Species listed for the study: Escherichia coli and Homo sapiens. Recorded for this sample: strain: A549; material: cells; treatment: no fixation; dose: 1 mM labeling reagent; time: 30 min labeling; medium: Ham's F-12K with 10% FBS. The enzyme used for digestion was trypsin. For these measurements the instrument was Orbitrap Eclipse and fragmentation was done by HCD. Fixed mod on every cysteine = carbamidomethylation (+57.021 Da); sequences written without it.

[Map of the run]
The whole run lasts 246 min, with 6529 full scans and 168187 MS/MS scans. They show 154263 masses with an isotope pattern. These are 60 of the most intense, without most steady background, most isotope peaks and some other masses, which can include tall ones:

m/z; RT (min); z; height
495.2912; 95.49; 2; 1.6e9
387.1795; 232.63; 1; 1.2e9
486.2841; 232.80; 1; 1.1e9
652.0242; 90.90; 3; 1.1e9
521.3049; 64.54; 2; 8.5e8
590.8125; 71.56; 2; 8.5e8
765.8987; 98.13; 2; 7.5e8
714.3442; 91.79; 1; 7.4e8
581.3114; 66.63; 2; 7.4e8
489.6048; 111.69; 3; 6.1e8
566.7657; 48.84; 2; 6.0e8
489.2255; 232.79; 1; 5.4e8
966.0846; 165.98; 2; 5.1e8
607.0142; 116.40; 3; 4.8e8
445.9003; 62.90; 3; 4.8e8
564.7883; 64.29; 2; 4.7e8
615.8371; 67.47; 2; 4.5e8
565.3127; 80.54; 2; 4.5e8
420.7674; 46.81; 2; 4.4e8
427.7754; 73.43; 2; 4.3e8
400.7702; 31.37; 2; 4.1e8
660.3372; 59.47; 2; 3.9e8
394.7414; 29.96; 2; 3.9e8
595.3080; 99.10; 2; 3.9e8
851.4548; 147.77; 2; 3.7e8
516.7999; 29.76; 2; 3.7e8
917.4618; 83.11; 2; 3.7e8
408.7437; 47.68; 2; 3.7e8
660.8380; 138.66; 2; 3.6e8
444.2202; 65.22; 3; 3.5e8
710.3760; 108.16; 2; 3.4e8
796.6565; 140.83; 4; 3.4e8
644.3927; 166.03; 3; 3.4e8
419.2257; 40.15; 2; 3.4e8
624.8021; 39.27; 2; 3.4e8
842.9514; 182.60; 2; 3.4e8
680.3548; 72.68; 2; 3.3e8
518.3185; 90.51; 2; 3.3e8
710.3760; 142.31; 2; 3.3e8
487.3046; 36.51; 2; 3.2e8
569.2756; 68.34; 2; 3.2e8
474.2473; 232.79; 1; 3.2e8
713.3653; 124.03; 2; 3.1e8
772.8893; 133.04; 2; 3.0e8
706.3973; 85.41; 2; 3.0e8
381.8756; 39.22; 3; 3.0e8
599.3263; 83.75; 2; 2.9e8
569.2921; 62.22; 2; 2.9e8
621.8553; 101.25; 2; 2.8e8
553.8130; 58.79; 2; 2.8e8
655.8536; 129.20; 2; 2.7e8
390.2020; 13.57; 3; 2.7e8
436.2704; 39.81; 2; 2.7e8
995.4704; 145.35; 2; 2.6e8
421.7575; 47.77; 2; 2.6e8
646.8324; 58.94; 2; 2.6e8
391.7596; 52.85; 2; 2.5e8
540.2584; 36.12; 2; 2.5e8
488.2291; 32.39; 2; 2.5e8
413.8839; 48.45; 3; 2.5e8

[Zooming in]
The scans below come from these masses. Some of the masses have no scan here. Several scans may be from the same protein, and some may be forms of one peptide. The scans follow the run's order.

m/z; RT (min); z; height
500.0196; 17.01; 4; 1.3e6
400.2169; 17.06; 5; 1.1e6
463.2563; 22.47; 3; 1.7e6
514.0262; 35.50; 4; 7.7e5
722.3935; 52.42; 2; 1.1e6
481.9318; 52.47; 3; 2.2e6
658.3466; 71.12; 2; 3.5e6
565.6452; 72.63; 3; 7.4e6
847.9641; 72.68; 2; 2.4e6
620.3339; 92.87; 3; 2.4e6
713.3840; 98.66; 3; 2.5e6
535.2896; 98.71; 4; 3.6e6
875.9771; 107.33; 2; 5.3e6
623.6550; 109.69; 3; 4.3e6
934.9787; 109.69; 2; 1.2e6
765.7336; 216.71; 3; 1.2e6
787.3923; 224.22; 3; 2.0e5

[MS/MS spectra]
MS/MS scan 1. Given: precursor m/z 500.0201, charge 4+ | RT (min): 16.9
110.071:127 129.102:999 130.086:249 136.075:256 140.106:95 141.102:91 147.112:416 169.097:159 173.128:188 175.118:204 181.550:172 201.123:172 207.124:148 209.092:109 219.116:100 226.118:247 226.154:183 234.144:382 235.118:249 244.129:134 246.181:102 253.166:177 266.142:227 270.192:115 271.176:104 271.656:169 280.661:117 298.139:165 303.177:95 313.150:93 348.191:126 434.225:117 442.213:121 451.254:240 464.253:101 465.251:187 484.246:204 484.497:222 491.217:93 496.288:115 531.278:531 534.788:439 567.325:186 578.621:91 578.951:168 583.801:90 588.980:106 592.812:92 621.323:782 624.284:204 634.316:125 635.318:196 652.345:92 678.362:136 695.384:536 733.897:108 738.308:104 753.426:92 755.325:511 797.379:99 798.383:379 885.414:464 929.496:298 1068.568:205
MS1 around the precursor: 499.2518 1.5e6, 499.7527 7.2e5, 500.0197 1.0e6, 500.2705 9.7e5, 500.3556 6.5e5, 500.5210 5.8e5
Suggested sequence: LRPEAQPHPSAGPKPAESK - secure, 99%
Assigned peaks:
- y1 +K, 147.112
- y2 +S, 234.144
- y4 +AE, 434.225
- y5 +P, 531.278
- y5++, 266.142
- y11, 1068.568
- y11++, 534.788
- b2 +LR, 270.192
- b4 +PE, 496.288
- b5 +A, 567.325
- b6 +Q, 695.384
- b8 +PH, 929.496
- b8++, 465.251
- b11++ +PSA, 592.812
- b12++ +G, 621.323
- b14++ +PK, 733.897
- y1-H2O, 129.102
- y1-NH3, 130.086
- b2-NH3, 253.166
- b3-H2O++, 175.118
- b6-NH3, 678.362
- b11-H2O++, 583.801
- internal PA-CO, 141.102
- internal PA, 169.097
- internal PH-CO, 207.124
- internal QP, 226.118
- internal PK, 226.154
- internal PH, 235.118
- internal PEA, 298.139
- internal PSAG, 313.150
- imm H, 110.071

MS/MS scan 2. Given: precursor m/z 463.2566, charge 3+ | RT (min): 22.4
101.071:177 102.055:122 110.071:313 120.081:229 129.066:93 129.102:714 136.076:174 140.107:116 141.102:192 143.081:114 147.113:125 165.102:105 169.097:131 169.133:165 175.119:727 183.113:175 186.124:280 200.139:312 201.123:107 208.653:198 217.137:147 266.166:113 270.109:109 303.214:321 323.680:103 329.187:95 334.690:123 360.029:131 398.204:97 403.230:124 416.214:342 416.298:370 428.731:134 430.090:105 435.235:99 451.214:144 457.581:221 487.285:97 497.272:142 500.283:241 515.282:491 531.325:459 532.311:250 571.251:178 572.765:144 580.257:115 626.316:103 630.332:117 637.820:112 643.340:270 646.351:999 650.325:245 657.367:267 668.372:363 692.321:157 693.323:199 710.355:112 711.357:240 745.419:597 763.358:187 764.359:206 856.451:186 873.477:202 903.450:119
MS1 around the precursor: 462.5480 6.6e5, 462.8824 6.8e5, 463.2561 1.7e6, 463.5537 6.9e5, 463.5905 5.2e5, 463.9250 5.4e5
Suggested sequence: KGTEVQVDDIKR - secure, 99%
Assigned peaks:
- y1 +R, 175.119
- y2 +K, 303.214
- y3 +I, 416.298
- y3++, 208.653
- y4 +D, 531.325
- y4++, 266.166
- y5 +D, 646.351
- y5++, 323.680
- y6 +V, 745.419
- y7 +Q, 873.477
- y11++, 630.332
- b2 +KG, 186.124
- b4 +TE, 416.214
- b5 +V, 515.282
- b6 +Q, 643.340
- y3-NH3++, 200.139
- y7-NH3, 856.451
- y7-NH3++, 428.731
- b2-NH3, 169.097
- b4-H2O, 398.204
- b5-H2O, 497.272
- b6-NH3, 626.316
- a5, 487.285
- prec-NH3+++, 457.581
- imm Q, 101.071
- imm E, 102.055

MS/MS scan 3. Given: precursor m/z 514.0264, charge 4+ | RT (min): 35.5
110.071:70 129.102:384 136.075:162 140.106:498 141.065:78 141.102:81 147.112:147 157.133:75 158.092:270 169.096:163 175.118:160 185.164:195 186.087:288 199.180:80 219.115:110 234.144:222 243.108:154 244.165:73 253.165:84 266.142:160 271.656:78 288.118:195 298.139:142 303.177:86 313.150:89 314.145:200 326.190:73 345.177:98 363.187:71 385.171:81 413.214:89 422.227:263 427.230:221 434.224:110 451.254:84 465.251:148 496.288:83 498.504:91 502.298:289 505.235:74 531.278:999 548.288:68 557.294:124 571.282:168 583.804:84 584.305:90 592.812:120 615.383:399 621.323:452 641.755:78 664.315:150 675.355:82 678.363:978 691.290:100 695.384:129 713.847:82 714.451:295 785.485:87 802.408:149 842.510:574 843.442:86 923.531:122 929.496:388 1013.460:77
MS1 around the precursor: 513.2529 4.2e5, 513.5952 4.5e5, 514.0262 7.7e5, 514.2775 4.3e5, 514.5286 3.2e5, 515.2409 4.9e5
Against scan 1, the neutral mass is about 56.03 Da heavier. Recurring here: scan 1's b8++, b11++, b12++, y1, y2, y4, y5 and y5++.
Suggested sequence: LRPEAQPHPSAGPK[+56.0262]PAESK - probable, 90%
Assigned peaks:
- y1 +K, 147.112
- y2 +S, 234.144
- y3 +E, 363.187
- y4 +A, 434.224
- y5 +P, 531.278
- y5++, 266.142
- b4, 496.288
- b6 +AQ, 695.384
- b8 +PH, 929.496
- b8++, 465.251
- b10++ +PS, 557.294
- b11++ +A, 592.812
- b12++ +G, 621.323
- y1-H2O, 129.102
- y3-H2O, 345.177
- b2-NH3, 253.165
- b3-H2O++, 175.118
- b6-NH3, 678.363
- b10-H2O++, 548.288
- b11-H2O++, 583.804
- internal PA-CO, 141.102
- internal PA, 169.096
- internal AES, 288.118
- internal PEA, 298.139
- internal PSAG, 313.150
- internal PAES, 385.171
- imm H, 110.071
- b11-H2O++ isotope, 584.305

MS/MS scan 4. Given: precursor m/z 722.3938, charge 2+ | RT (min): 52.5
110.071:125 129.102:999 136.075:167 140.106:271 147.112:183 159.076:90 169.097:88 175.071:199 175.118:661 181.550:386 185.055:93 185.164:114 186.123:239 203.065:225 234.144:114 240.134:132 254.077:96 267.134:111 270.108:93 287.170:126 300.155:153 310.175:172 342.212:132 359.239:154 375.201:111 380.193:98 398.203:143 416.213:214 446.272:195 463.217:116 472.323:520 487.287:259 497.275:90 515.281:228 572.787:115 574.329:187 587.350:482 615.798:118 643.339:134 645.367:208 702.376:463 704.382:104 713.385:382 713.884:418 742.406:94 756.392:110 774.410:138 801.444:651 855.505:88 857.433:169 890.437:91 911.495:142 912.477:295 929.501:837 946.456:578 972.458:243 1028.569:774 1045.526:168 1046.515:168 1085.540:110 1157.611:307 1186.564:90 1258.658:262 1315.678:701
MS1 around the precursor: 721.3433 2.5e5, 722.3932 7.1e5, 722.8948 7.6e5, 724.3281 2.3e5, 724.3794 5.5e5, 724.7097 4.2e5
Relative to scan 2, this peptide measures about 56.03 Da heavier. Shared peaks include scan 2's b2, b4, b5, b6 and y1. Moved by the same mass: scan 2's y2 to 359.239, y3 to 472.323, y4 to 587.350, y5 to 702.376, y6 to 801.444.
Suggested sequence: KGTEVQVDDIK[+56.0262]R - probable, 90%
Assigned peaks:
- y1 +R, 175.118
- y2 +K[+56.0262], 359.239
- y3 +I, 472.323
- y4 +D, 587.350
- y5 +D, 702.376
- y6 +V, 801.444
- y7 +Q, 929.501
- y8 +V, 1028.569
- y9 +E, 1157.611
- y10 +T, 1258.658
- y11 +G, 1315.678
- b2 +KG, 186.123
- b3 +T, 287.170
- b4 +E, 416.213
- b5 +V, 515.281
- b6 +Q, 643.339
- b7 +V, 742.406
- b8 +D, 857.433
- b9 +D, 972.458
- b10 +I, 1085.540
- y2-NH3, 342.212
- y7-H2O, 911.495
- y7-NH3, 912.477
- b2-NH3, 169.097
- b4-H2O, 398.203
- b5-H2O, 497.275
- a5, 487.287
- prec-H2O++, 713.385
- prec-NH3++, 713.884
- internal GT, 159.076

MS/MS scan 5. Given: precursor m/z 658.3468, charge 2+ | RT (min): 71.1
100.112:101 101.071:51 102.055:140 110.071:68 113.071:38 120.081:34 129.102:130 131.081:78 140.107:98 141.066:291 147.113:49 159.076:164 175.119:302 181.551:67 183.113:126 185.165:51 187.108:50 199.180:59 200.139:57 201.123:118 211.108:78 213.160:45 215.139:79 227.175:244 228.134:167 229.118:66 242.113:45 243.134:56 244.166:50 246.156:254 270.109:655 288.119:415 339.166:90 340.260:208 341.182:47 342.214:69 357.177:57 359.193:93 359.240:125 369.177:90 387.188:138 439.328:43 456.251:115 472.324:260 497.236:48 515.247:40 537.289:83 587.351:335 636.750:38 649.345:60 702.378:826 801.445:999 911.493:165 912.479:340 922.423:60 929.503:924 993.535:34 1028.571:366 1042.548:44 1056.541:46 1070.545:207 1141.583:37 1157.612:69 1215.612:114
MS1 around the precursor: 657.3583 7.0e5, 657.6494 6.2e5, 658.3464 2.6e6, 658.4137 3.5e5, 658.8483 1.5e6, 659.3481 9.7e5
Compared with scan 4, this peptide measures about 128.09 Da lighter. Recurring here: scan 4's y2, y3, y4, y5, y6, y7, y8 and y9. Moved by the same mass: scan 4's b3 to 159.076 (b2 here), b4 to 288.119 (b3 here), b5 to 387.188 (b4 here), b6 to 515.247 (b5 here).
Suggested sequence: GTEVQVDDIK[+56.0262]R - probable, 90%
Assigned peaks:
- y1 +R, 175.119
- y2 +K[+56.0262], 359.240
- y3 +I, 472.324
- y4 +D, 587.351
- y5 +D, 702.378
- y6 +V, 801.445
- y7 +Q, 929.503
- y8 +V, 1028.571
- y9 +E, 1157.612
- b2 +GT, 159.076
- b3 +E, 288.119
- b4 +V, 387.188
- b5 +Q, 515.247
- b10, 1141.583
- y2-NH3, 342.214
- y7-H2O, 911.493
- y7-NH3, 912.479
- y7-H2O++, 456.251
- b2-H2O, 141.066
- b3-H2O, 270.109
- b4-H2O, 369.177
- b5-H2O, 497.236
- a2, 131.081
- a4, 359.193
- prec-H2O++, 649.345
- internal VQ-CO, 200.139
- internal EV-CO, 201.123
- internal EV-H2O, 211.108
- internal VQ, 228.134
- internal EV, 229.118
- internal EVQ-H2O, 339.166
- internal EVQ, 357.177
- imm Q, 101.071
- imm E, 102.055

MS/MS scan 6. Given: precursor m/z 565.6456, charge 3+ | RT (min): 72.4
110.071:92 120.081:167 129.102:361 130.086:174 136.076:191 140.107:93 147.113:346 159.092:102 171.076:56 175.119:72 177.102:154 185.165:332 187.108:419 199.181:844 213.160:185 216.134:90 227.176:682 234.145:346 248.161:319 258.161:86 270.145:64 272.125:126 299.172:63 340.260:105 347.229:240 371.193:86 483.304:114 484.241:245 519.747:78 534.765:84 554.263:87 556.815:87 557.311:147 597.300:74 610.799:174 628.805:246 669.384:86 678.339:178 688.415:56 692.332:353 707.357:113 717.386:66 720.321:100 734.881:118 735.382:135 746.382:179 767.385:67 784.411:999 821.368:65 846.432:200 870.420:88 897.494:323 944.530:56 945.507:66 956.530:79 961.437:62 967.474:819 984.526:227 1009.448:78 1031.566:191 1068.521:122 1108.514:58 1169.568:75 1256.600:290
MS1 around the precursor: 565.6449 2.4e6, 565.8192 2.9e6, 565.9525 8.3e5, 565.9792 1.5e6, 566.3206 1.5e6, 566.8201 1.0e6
Suggested sequence: LLIVSTTPYSEKDTK - secure, 99%
Assigned peaks:
- y1 +K, 147.113
- y2 +T, 248.161
- y6, 707.357
- y7 +Y, 870.420
- y8 +P, 967.474
- y8++, 484.241
- y9 +T, 1068.521
- y9++, 534.765
- y10 +T, 1169.568
- y11 +S, 1256.600
- y11++, 628.805
- y12++ +V, 678.339
- y13++ +I, 734.881
- b2 +LL, 227.176
- b3 +I, 340.260
- y1-H2O, 129.102
- y1-NH3, 130.086
- a2, 199.181
- internal IV-CO, 185.165
- internal VS, 187.108
- internal IV, 213.160
- internal PYSEKD, 720.321
- imm Y, 136.076
- y13++ isotope, 735.382

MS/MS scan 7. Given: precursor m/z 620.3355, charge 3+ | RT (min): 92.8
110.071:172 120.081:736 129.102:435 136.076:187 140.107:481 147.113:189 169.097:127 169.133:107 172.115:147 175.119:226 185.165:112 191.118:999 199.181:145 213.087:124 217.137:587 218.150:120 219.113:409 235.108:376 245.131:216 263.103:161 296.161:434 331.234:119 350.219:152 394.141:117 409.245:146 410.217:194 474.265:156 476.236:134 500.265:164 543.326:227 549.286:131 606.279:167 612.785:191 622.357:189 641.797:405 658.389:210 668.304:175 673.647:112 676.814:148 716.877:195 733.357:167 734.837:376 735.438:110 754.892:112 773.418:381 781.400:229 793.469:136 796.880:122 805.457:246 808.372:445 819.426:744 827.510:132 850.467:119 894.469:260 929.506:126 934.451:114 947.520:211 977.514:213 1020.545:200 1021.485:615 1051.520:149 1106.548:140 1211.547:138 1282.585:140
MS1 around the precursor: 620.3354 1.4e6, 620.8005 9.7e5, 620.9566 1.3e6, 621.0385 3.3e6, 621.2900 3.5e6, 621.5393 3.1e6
Suggested sequence: EK[+56.0262]LAREEPDIYQIAK - probable, 85%
Assigned peaks:
- y1 +K, 147.113
- y2 +A, 218.150
- y3 +I, 331.234
- y5 +YQ, 622.357
- y6 +I, 735.438
- y7 +D, 850.467
- y8 +P, 947.520
- y8++, 474.265
- y12++, 716.877
- y13++ +L, 773.418
- y1-H2O, 129.102
- y8-H2O, 929.506
- b2-H2O, 296.161
- b3-H2O, 409.245
- b7-H2O, 894.469
- b9-H2O, 1106.548
- imm Y, 136.076

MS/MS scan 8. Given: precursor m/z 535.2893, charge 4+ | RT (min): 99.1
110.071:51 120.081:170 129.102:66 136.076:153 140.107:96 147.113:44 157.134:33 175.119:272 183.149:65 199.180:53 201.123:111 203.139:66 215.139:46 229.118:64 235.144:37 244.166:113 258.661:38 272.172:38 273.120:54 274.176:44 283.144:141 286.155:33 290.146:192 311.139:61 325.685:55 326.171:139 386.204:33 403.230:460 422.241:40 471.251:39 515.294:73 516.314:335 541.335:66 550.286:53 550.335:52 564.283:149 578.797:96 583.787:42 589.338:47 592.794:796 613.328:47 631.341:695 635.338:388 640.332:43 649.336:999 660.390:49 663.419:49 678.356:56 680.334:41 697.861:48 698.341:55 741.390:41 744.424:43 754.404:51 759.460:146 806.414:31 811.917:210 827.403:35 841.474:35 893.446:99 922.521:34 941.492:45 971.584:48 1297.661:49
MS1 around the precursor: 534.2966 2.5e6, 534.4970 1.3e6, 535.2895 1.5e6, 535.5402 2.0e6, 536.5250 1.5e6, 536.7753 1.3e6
Suggested sequence: IRGTSYQSPHGIPIDLLDR - secure, 99%
Assigned peaks:
- y1 +R, 175.119
- y2 +D, 290.146
- y3 +L, 403.230
- y4 +L, 516.314
- y4++, 258.661
- y5 +D, 631.341
- y6 +I, 744.424
- y7 +P, 841.474
- b5, 515.294
- b6 +Y, 678.356
- b7 +Q, 806.414
- b8 +S, 893.446
- b10++ +PH, 564.283
- b11++ +G, 592.794
- b12 +I, 1297.661
- b12++, 649.336
- b13++ +P, 697.861
- b14++ +I, 754.404
- b15++ +D, 811.917
- y2-NH3, 273.120
- y3-NH3, 386.204
- y5-H2O, 613.328
- b11-H2O++, 583.787
- b12-H2O++, 640.332
- internal ID-CO, 201.123
- internal ID, 229.118
- internal PID, 326.171
- imm H, 110.071
- imm Y, 136.076

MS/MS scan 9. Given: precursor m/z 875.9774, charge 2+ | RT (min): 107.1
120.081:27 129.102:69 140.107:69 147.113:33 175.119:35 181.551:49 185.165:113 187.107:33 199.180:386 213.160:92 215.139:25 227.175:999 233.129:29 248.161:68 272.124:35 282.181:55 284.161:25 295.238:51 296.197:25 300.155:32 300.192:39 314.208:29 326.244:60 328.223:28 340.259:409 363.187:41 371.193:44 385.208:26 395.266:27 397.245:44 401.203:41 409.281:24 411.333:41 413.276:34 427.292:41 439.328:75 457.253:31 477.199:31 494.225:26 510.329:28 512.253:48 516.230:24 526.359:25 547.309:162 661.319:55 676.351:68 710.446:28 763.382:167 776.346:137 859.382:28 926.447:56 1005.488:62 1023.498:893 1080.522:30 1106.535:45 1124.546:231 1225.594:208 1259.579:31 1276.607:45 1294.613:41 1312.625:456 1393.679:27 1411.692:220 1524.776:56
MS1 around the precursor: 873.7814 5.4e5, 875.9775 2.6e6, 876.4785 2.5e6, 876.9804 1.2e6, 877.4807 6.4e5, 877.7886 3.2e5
Compared with scan 6, this peptide measures about 56.03 Da heavier. Shared peaks include that scan's b2, b3, y1 and y2. Shifted by that mass, divided by the ion's charge: that scan's y6 to 763.382, y7 to 926.447, y8 to 1023.498, y8++ to 512.253, y9 to 1124.546.
Suggested sequence: LLIVSTTPYSEK[+56.0262]DTK - probable, 90%
Assigned peaks:
- y1 +K, 147.113
- y2 +T, 248.161
- y3 +D, 363.187
- y4 +K[+56.0262], 547.309
- y5 +E, 676.351
- y6 +S, 763.382
- y7 +Y, 926.447
- y8 +P, 1023.498
- y8++, 512.253
- y9 +T, 1124.546
- y10 +T, 1225.594
- y11 +S, 1312.625
- y12 +V, 1411.692
- y13 +I, 1524.776
- b2 +LL, 227.175
- b3 +I, 340.259
- b4 +V, 439.328
- b5 +S, 526.359
- y1-H2O, 129.102
- y8-H2O, 1005.488
- y9-H2O, 1106.535
- y11-H2O, 1294.613
- y12-H2O, 1393.679
- b7-H2O, 710.446
- a2, 199.180
- a4, 411.333
- internal IV-CO, 185.165
- internal VS, 187.107
- internal IV, 213.160
- internal IVS-H2O, 282.181
- internal K[+56.0262]D, 300.155
- internal IVS, 300.192
- internal LIV, 326.244
- internal SEK[+56.0262], 401.203
- internal LIVS, 413.276
- internal PYSE, 477.199
- internal SEK[+56.0262]D, 516.230
- internal PYSEK[+56.0262], 661.319
- internal PYSEK[+56.0262]D, 776.346

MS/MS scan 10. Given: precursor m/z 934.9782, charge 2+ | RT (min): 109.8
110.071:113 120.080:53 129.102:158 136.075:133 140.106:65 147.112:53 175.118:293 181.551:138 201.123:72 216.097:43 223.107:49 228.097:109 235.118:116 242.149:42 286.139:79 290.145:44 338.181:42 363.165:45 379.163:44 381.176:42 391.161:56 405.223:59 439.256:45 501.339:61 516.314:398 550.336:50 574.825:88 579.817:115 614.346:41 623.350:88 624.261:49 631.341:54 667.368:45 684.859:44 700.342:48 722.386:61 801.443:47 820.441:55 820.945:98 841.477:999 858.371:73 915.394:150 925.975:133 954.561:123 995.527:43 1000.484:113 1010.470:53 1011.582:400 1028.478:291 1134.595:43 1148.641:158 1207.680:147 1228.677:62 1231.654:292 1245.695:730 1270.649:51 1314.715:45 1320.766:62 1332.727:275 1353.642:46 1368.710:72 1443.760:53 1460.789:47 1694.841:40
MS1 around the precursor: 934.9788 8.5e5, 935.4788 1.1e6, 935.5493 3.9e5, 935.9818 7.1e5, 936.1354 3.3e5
Relative to scan 8, this peptide measures about 269.19 Da lighter. Shared peaks include that scan's y1, y2, y4, y5 and y7. Moved by the same mass: that scan's b8 to 624.261 (b6 here), b12 to 1028.478 (b10 here).
Suggested sequence: GTSYQSPHGIPIDLLDR - secure, 99%
Assigned peaks:
- y1 +R, 175.118
- y2 +D, 290.145
- y4 +LL, 516.314
- y5 +D, 631.341
- y7 +PI, 841.477
- y8 +I, 954.561
- y9 +G, 1011.582
- y10 +H, 1148.641
- y10++, 574.825
- y11 +P, 1245.695
- y11++, 623.350
- y12 +S, 1332.727
- y13 +Q, 1460.789
- b6, 624.261
- b8 +PH, 858.371
- b9 +G, 915.394
- b10 +I, 1028.478
- b13 +PID, 1353.642
- b16 +LLD, 1694.841
- y11-NH3, 1228.677
- y11-H2O++, 614.346
- y12-H2O, 1314.715
- y13-NH3, 1443.760
- y13-NH3++, 722.386
- b3-H2O, 228.097
- b4-H2O, 391.161
- b10-H2O, 1010.470
- a10, 1000.484
- prec-H2O++, 925.975
- internal QS, 216.097
- internal PH, 235.118
- internal SYQ, 379.163
- internal PHGI, 405.223
- internal IPID, 439.256
- internal PIDLLD, 667.368
- imm H, 110.071
- imm Y, 136.075

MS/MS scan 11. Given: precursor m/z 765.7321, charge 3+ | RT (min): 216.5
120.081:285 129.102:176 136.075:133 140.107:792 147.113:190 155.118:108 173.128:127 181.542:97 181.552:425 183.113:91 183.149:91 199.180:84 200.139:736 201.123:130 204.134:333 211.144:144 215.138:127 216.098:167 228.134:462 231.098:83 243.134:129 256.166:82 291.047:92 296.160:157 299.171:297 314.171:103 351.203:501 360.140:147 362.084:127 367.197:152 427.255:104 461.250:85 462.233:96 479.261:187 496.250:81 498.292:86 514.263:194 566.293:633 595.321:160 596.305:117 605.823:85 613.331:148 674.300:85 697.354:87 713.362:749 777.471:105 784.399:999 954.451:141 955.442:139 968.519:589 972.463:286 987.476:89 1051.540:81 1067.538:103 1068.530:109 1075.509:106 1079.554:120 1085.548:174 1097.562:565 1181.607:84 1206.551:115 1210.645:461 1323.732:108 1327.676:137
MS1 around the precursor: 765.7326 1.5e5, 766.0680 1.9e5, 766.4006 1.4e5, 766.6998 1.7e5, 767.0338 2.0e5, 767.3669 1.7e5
Suggested sequence: LNQIMVGTGNGLAKVYYDPNK - uncertain, 60%
Assigned peaks:
- y1 +K, 147.113
- y9, 1097.562
- y10 +L, 1210.645
- y10++, 605.823
- b2 +LN, 228.134
- b11, 1085.548
- y1-H2O, 129.102
- y9-H2O, 1079.554
- b11-H2O, 1067.538
- b12-NH3, 1181.607
- a2, 200.139
- internal GTG, 216.098
- imm Y, 136.075

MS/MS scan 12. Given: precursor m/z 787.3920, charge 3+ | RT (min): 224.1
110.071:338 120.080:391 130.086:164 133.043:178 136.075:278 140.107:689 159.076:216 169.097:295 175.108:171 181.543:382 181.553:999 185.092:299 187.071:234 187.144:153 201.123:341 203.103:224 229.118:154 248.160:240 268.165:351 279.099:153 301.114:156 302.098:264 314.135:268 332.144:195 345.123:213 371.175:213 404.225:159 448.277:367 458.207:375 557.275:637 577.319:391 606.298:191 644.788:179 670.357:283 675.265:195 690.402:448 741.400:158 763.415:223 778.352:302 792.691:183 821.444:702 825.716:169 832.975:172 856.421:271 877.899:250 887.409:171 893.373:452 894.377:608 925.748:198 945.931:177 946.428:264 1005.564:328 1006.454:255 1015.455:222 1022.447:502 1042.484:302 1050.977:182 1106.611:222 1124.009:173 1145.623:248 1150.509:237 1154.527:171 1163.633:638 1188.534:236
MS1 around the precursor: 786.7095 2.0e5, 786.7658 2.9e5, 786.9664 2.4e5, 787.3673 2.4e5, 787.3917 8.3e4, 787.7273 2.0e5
Suggested sequence: TTEMETIYDLGTK[+56.0262]MIESLTK - probable, 90%
Assigned peaks:
- y2 +TK, 248.160
- y4 +SL, 448.277
- y5 +E, 577.319
- y6 +I, 690.402
- y7 +M, 821.444
- y8 +K[+56.0262], 1005.564
- y9 +T, 1106.611
- y10 +G, 1163.633
- b2 +TT, 203.103
- b3 +E, 332.144
- y1-NH3, 130.086
- y10-H2O, 1145.623
- b2-H2O, 185.092
- b3-H2O, 314.135
- b6-H2O, 675.265
- a2, 175.108
- imm Y, 136.075

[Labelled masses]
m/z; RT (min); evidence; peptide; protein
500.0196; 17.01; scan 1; LRPEAQPHPSAGPKPAESK; TJP1
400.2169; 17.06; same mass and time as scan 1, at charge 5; LRPEAQPHPSAGPKPAESK; TJP1
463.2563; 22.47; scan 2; KGTEVQVDDIKR; RUVBL2
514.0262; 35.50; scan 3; LRPEAQPHPSAGPK[+56.0262]PAESK; TJP1
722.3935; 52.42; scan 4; KGTEVQVDDIK[+56.0262]R; RUVBL2
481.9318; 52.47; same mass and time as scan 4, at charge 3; KGTEVQVDDIK[+56.0262]R; RUVBL2
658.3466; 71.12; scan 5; GTEVQVDDIK[+56.0262]R; RUVBL2
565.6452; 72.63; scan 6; LLIVSTTPYSEKDTK; RUVBL2
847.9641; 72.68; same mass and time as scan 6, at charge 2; LLIVSTTPYSEKDTK; RUVBL2
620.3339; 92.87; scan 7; EK[+56.0262]LAREEPDIYQIAK; TJP1
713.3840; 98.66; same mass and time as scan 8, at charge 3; IRGTSYQSPHGIPIDLLDR; RUVBL2
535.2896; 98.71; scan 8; IRGTSYQSPHGIPIDLLDR; RUVBL2
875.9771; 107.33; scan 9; LLIVSTTPYSEK[+56.0262]DTK; RUVBL2
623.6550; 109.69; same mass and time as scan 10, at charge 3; GTSYQSPHGIPIDLLDR; RUVBL2
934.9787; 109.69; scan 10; GTSYQSPHGIPIDLLDR; RUVBL2
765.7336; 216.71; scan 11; LNQIMVGTGNGLAKVYYDPNK (uncertain); WDR70, if the peptide is right
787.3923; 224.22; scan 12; TTEMETIYDLGTK[+56.0262]MIESLTK; RUVBL2

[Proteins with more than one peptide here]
- Scans 1, 3 and 7: 2 peptides of Tight junction protein 1 (TJP1, Q07157). These scans cover residues 659-673 and 1171-1189 of its 1748 residues.
- Scans 2, 4, 5, 6, 8, 9, 10 and 12: 6 peptides of RuvB-like 2 (RUVBL2, Q9Y230). These scans cover residues 165-184, 335-368 and 417-428 of its 463 residues.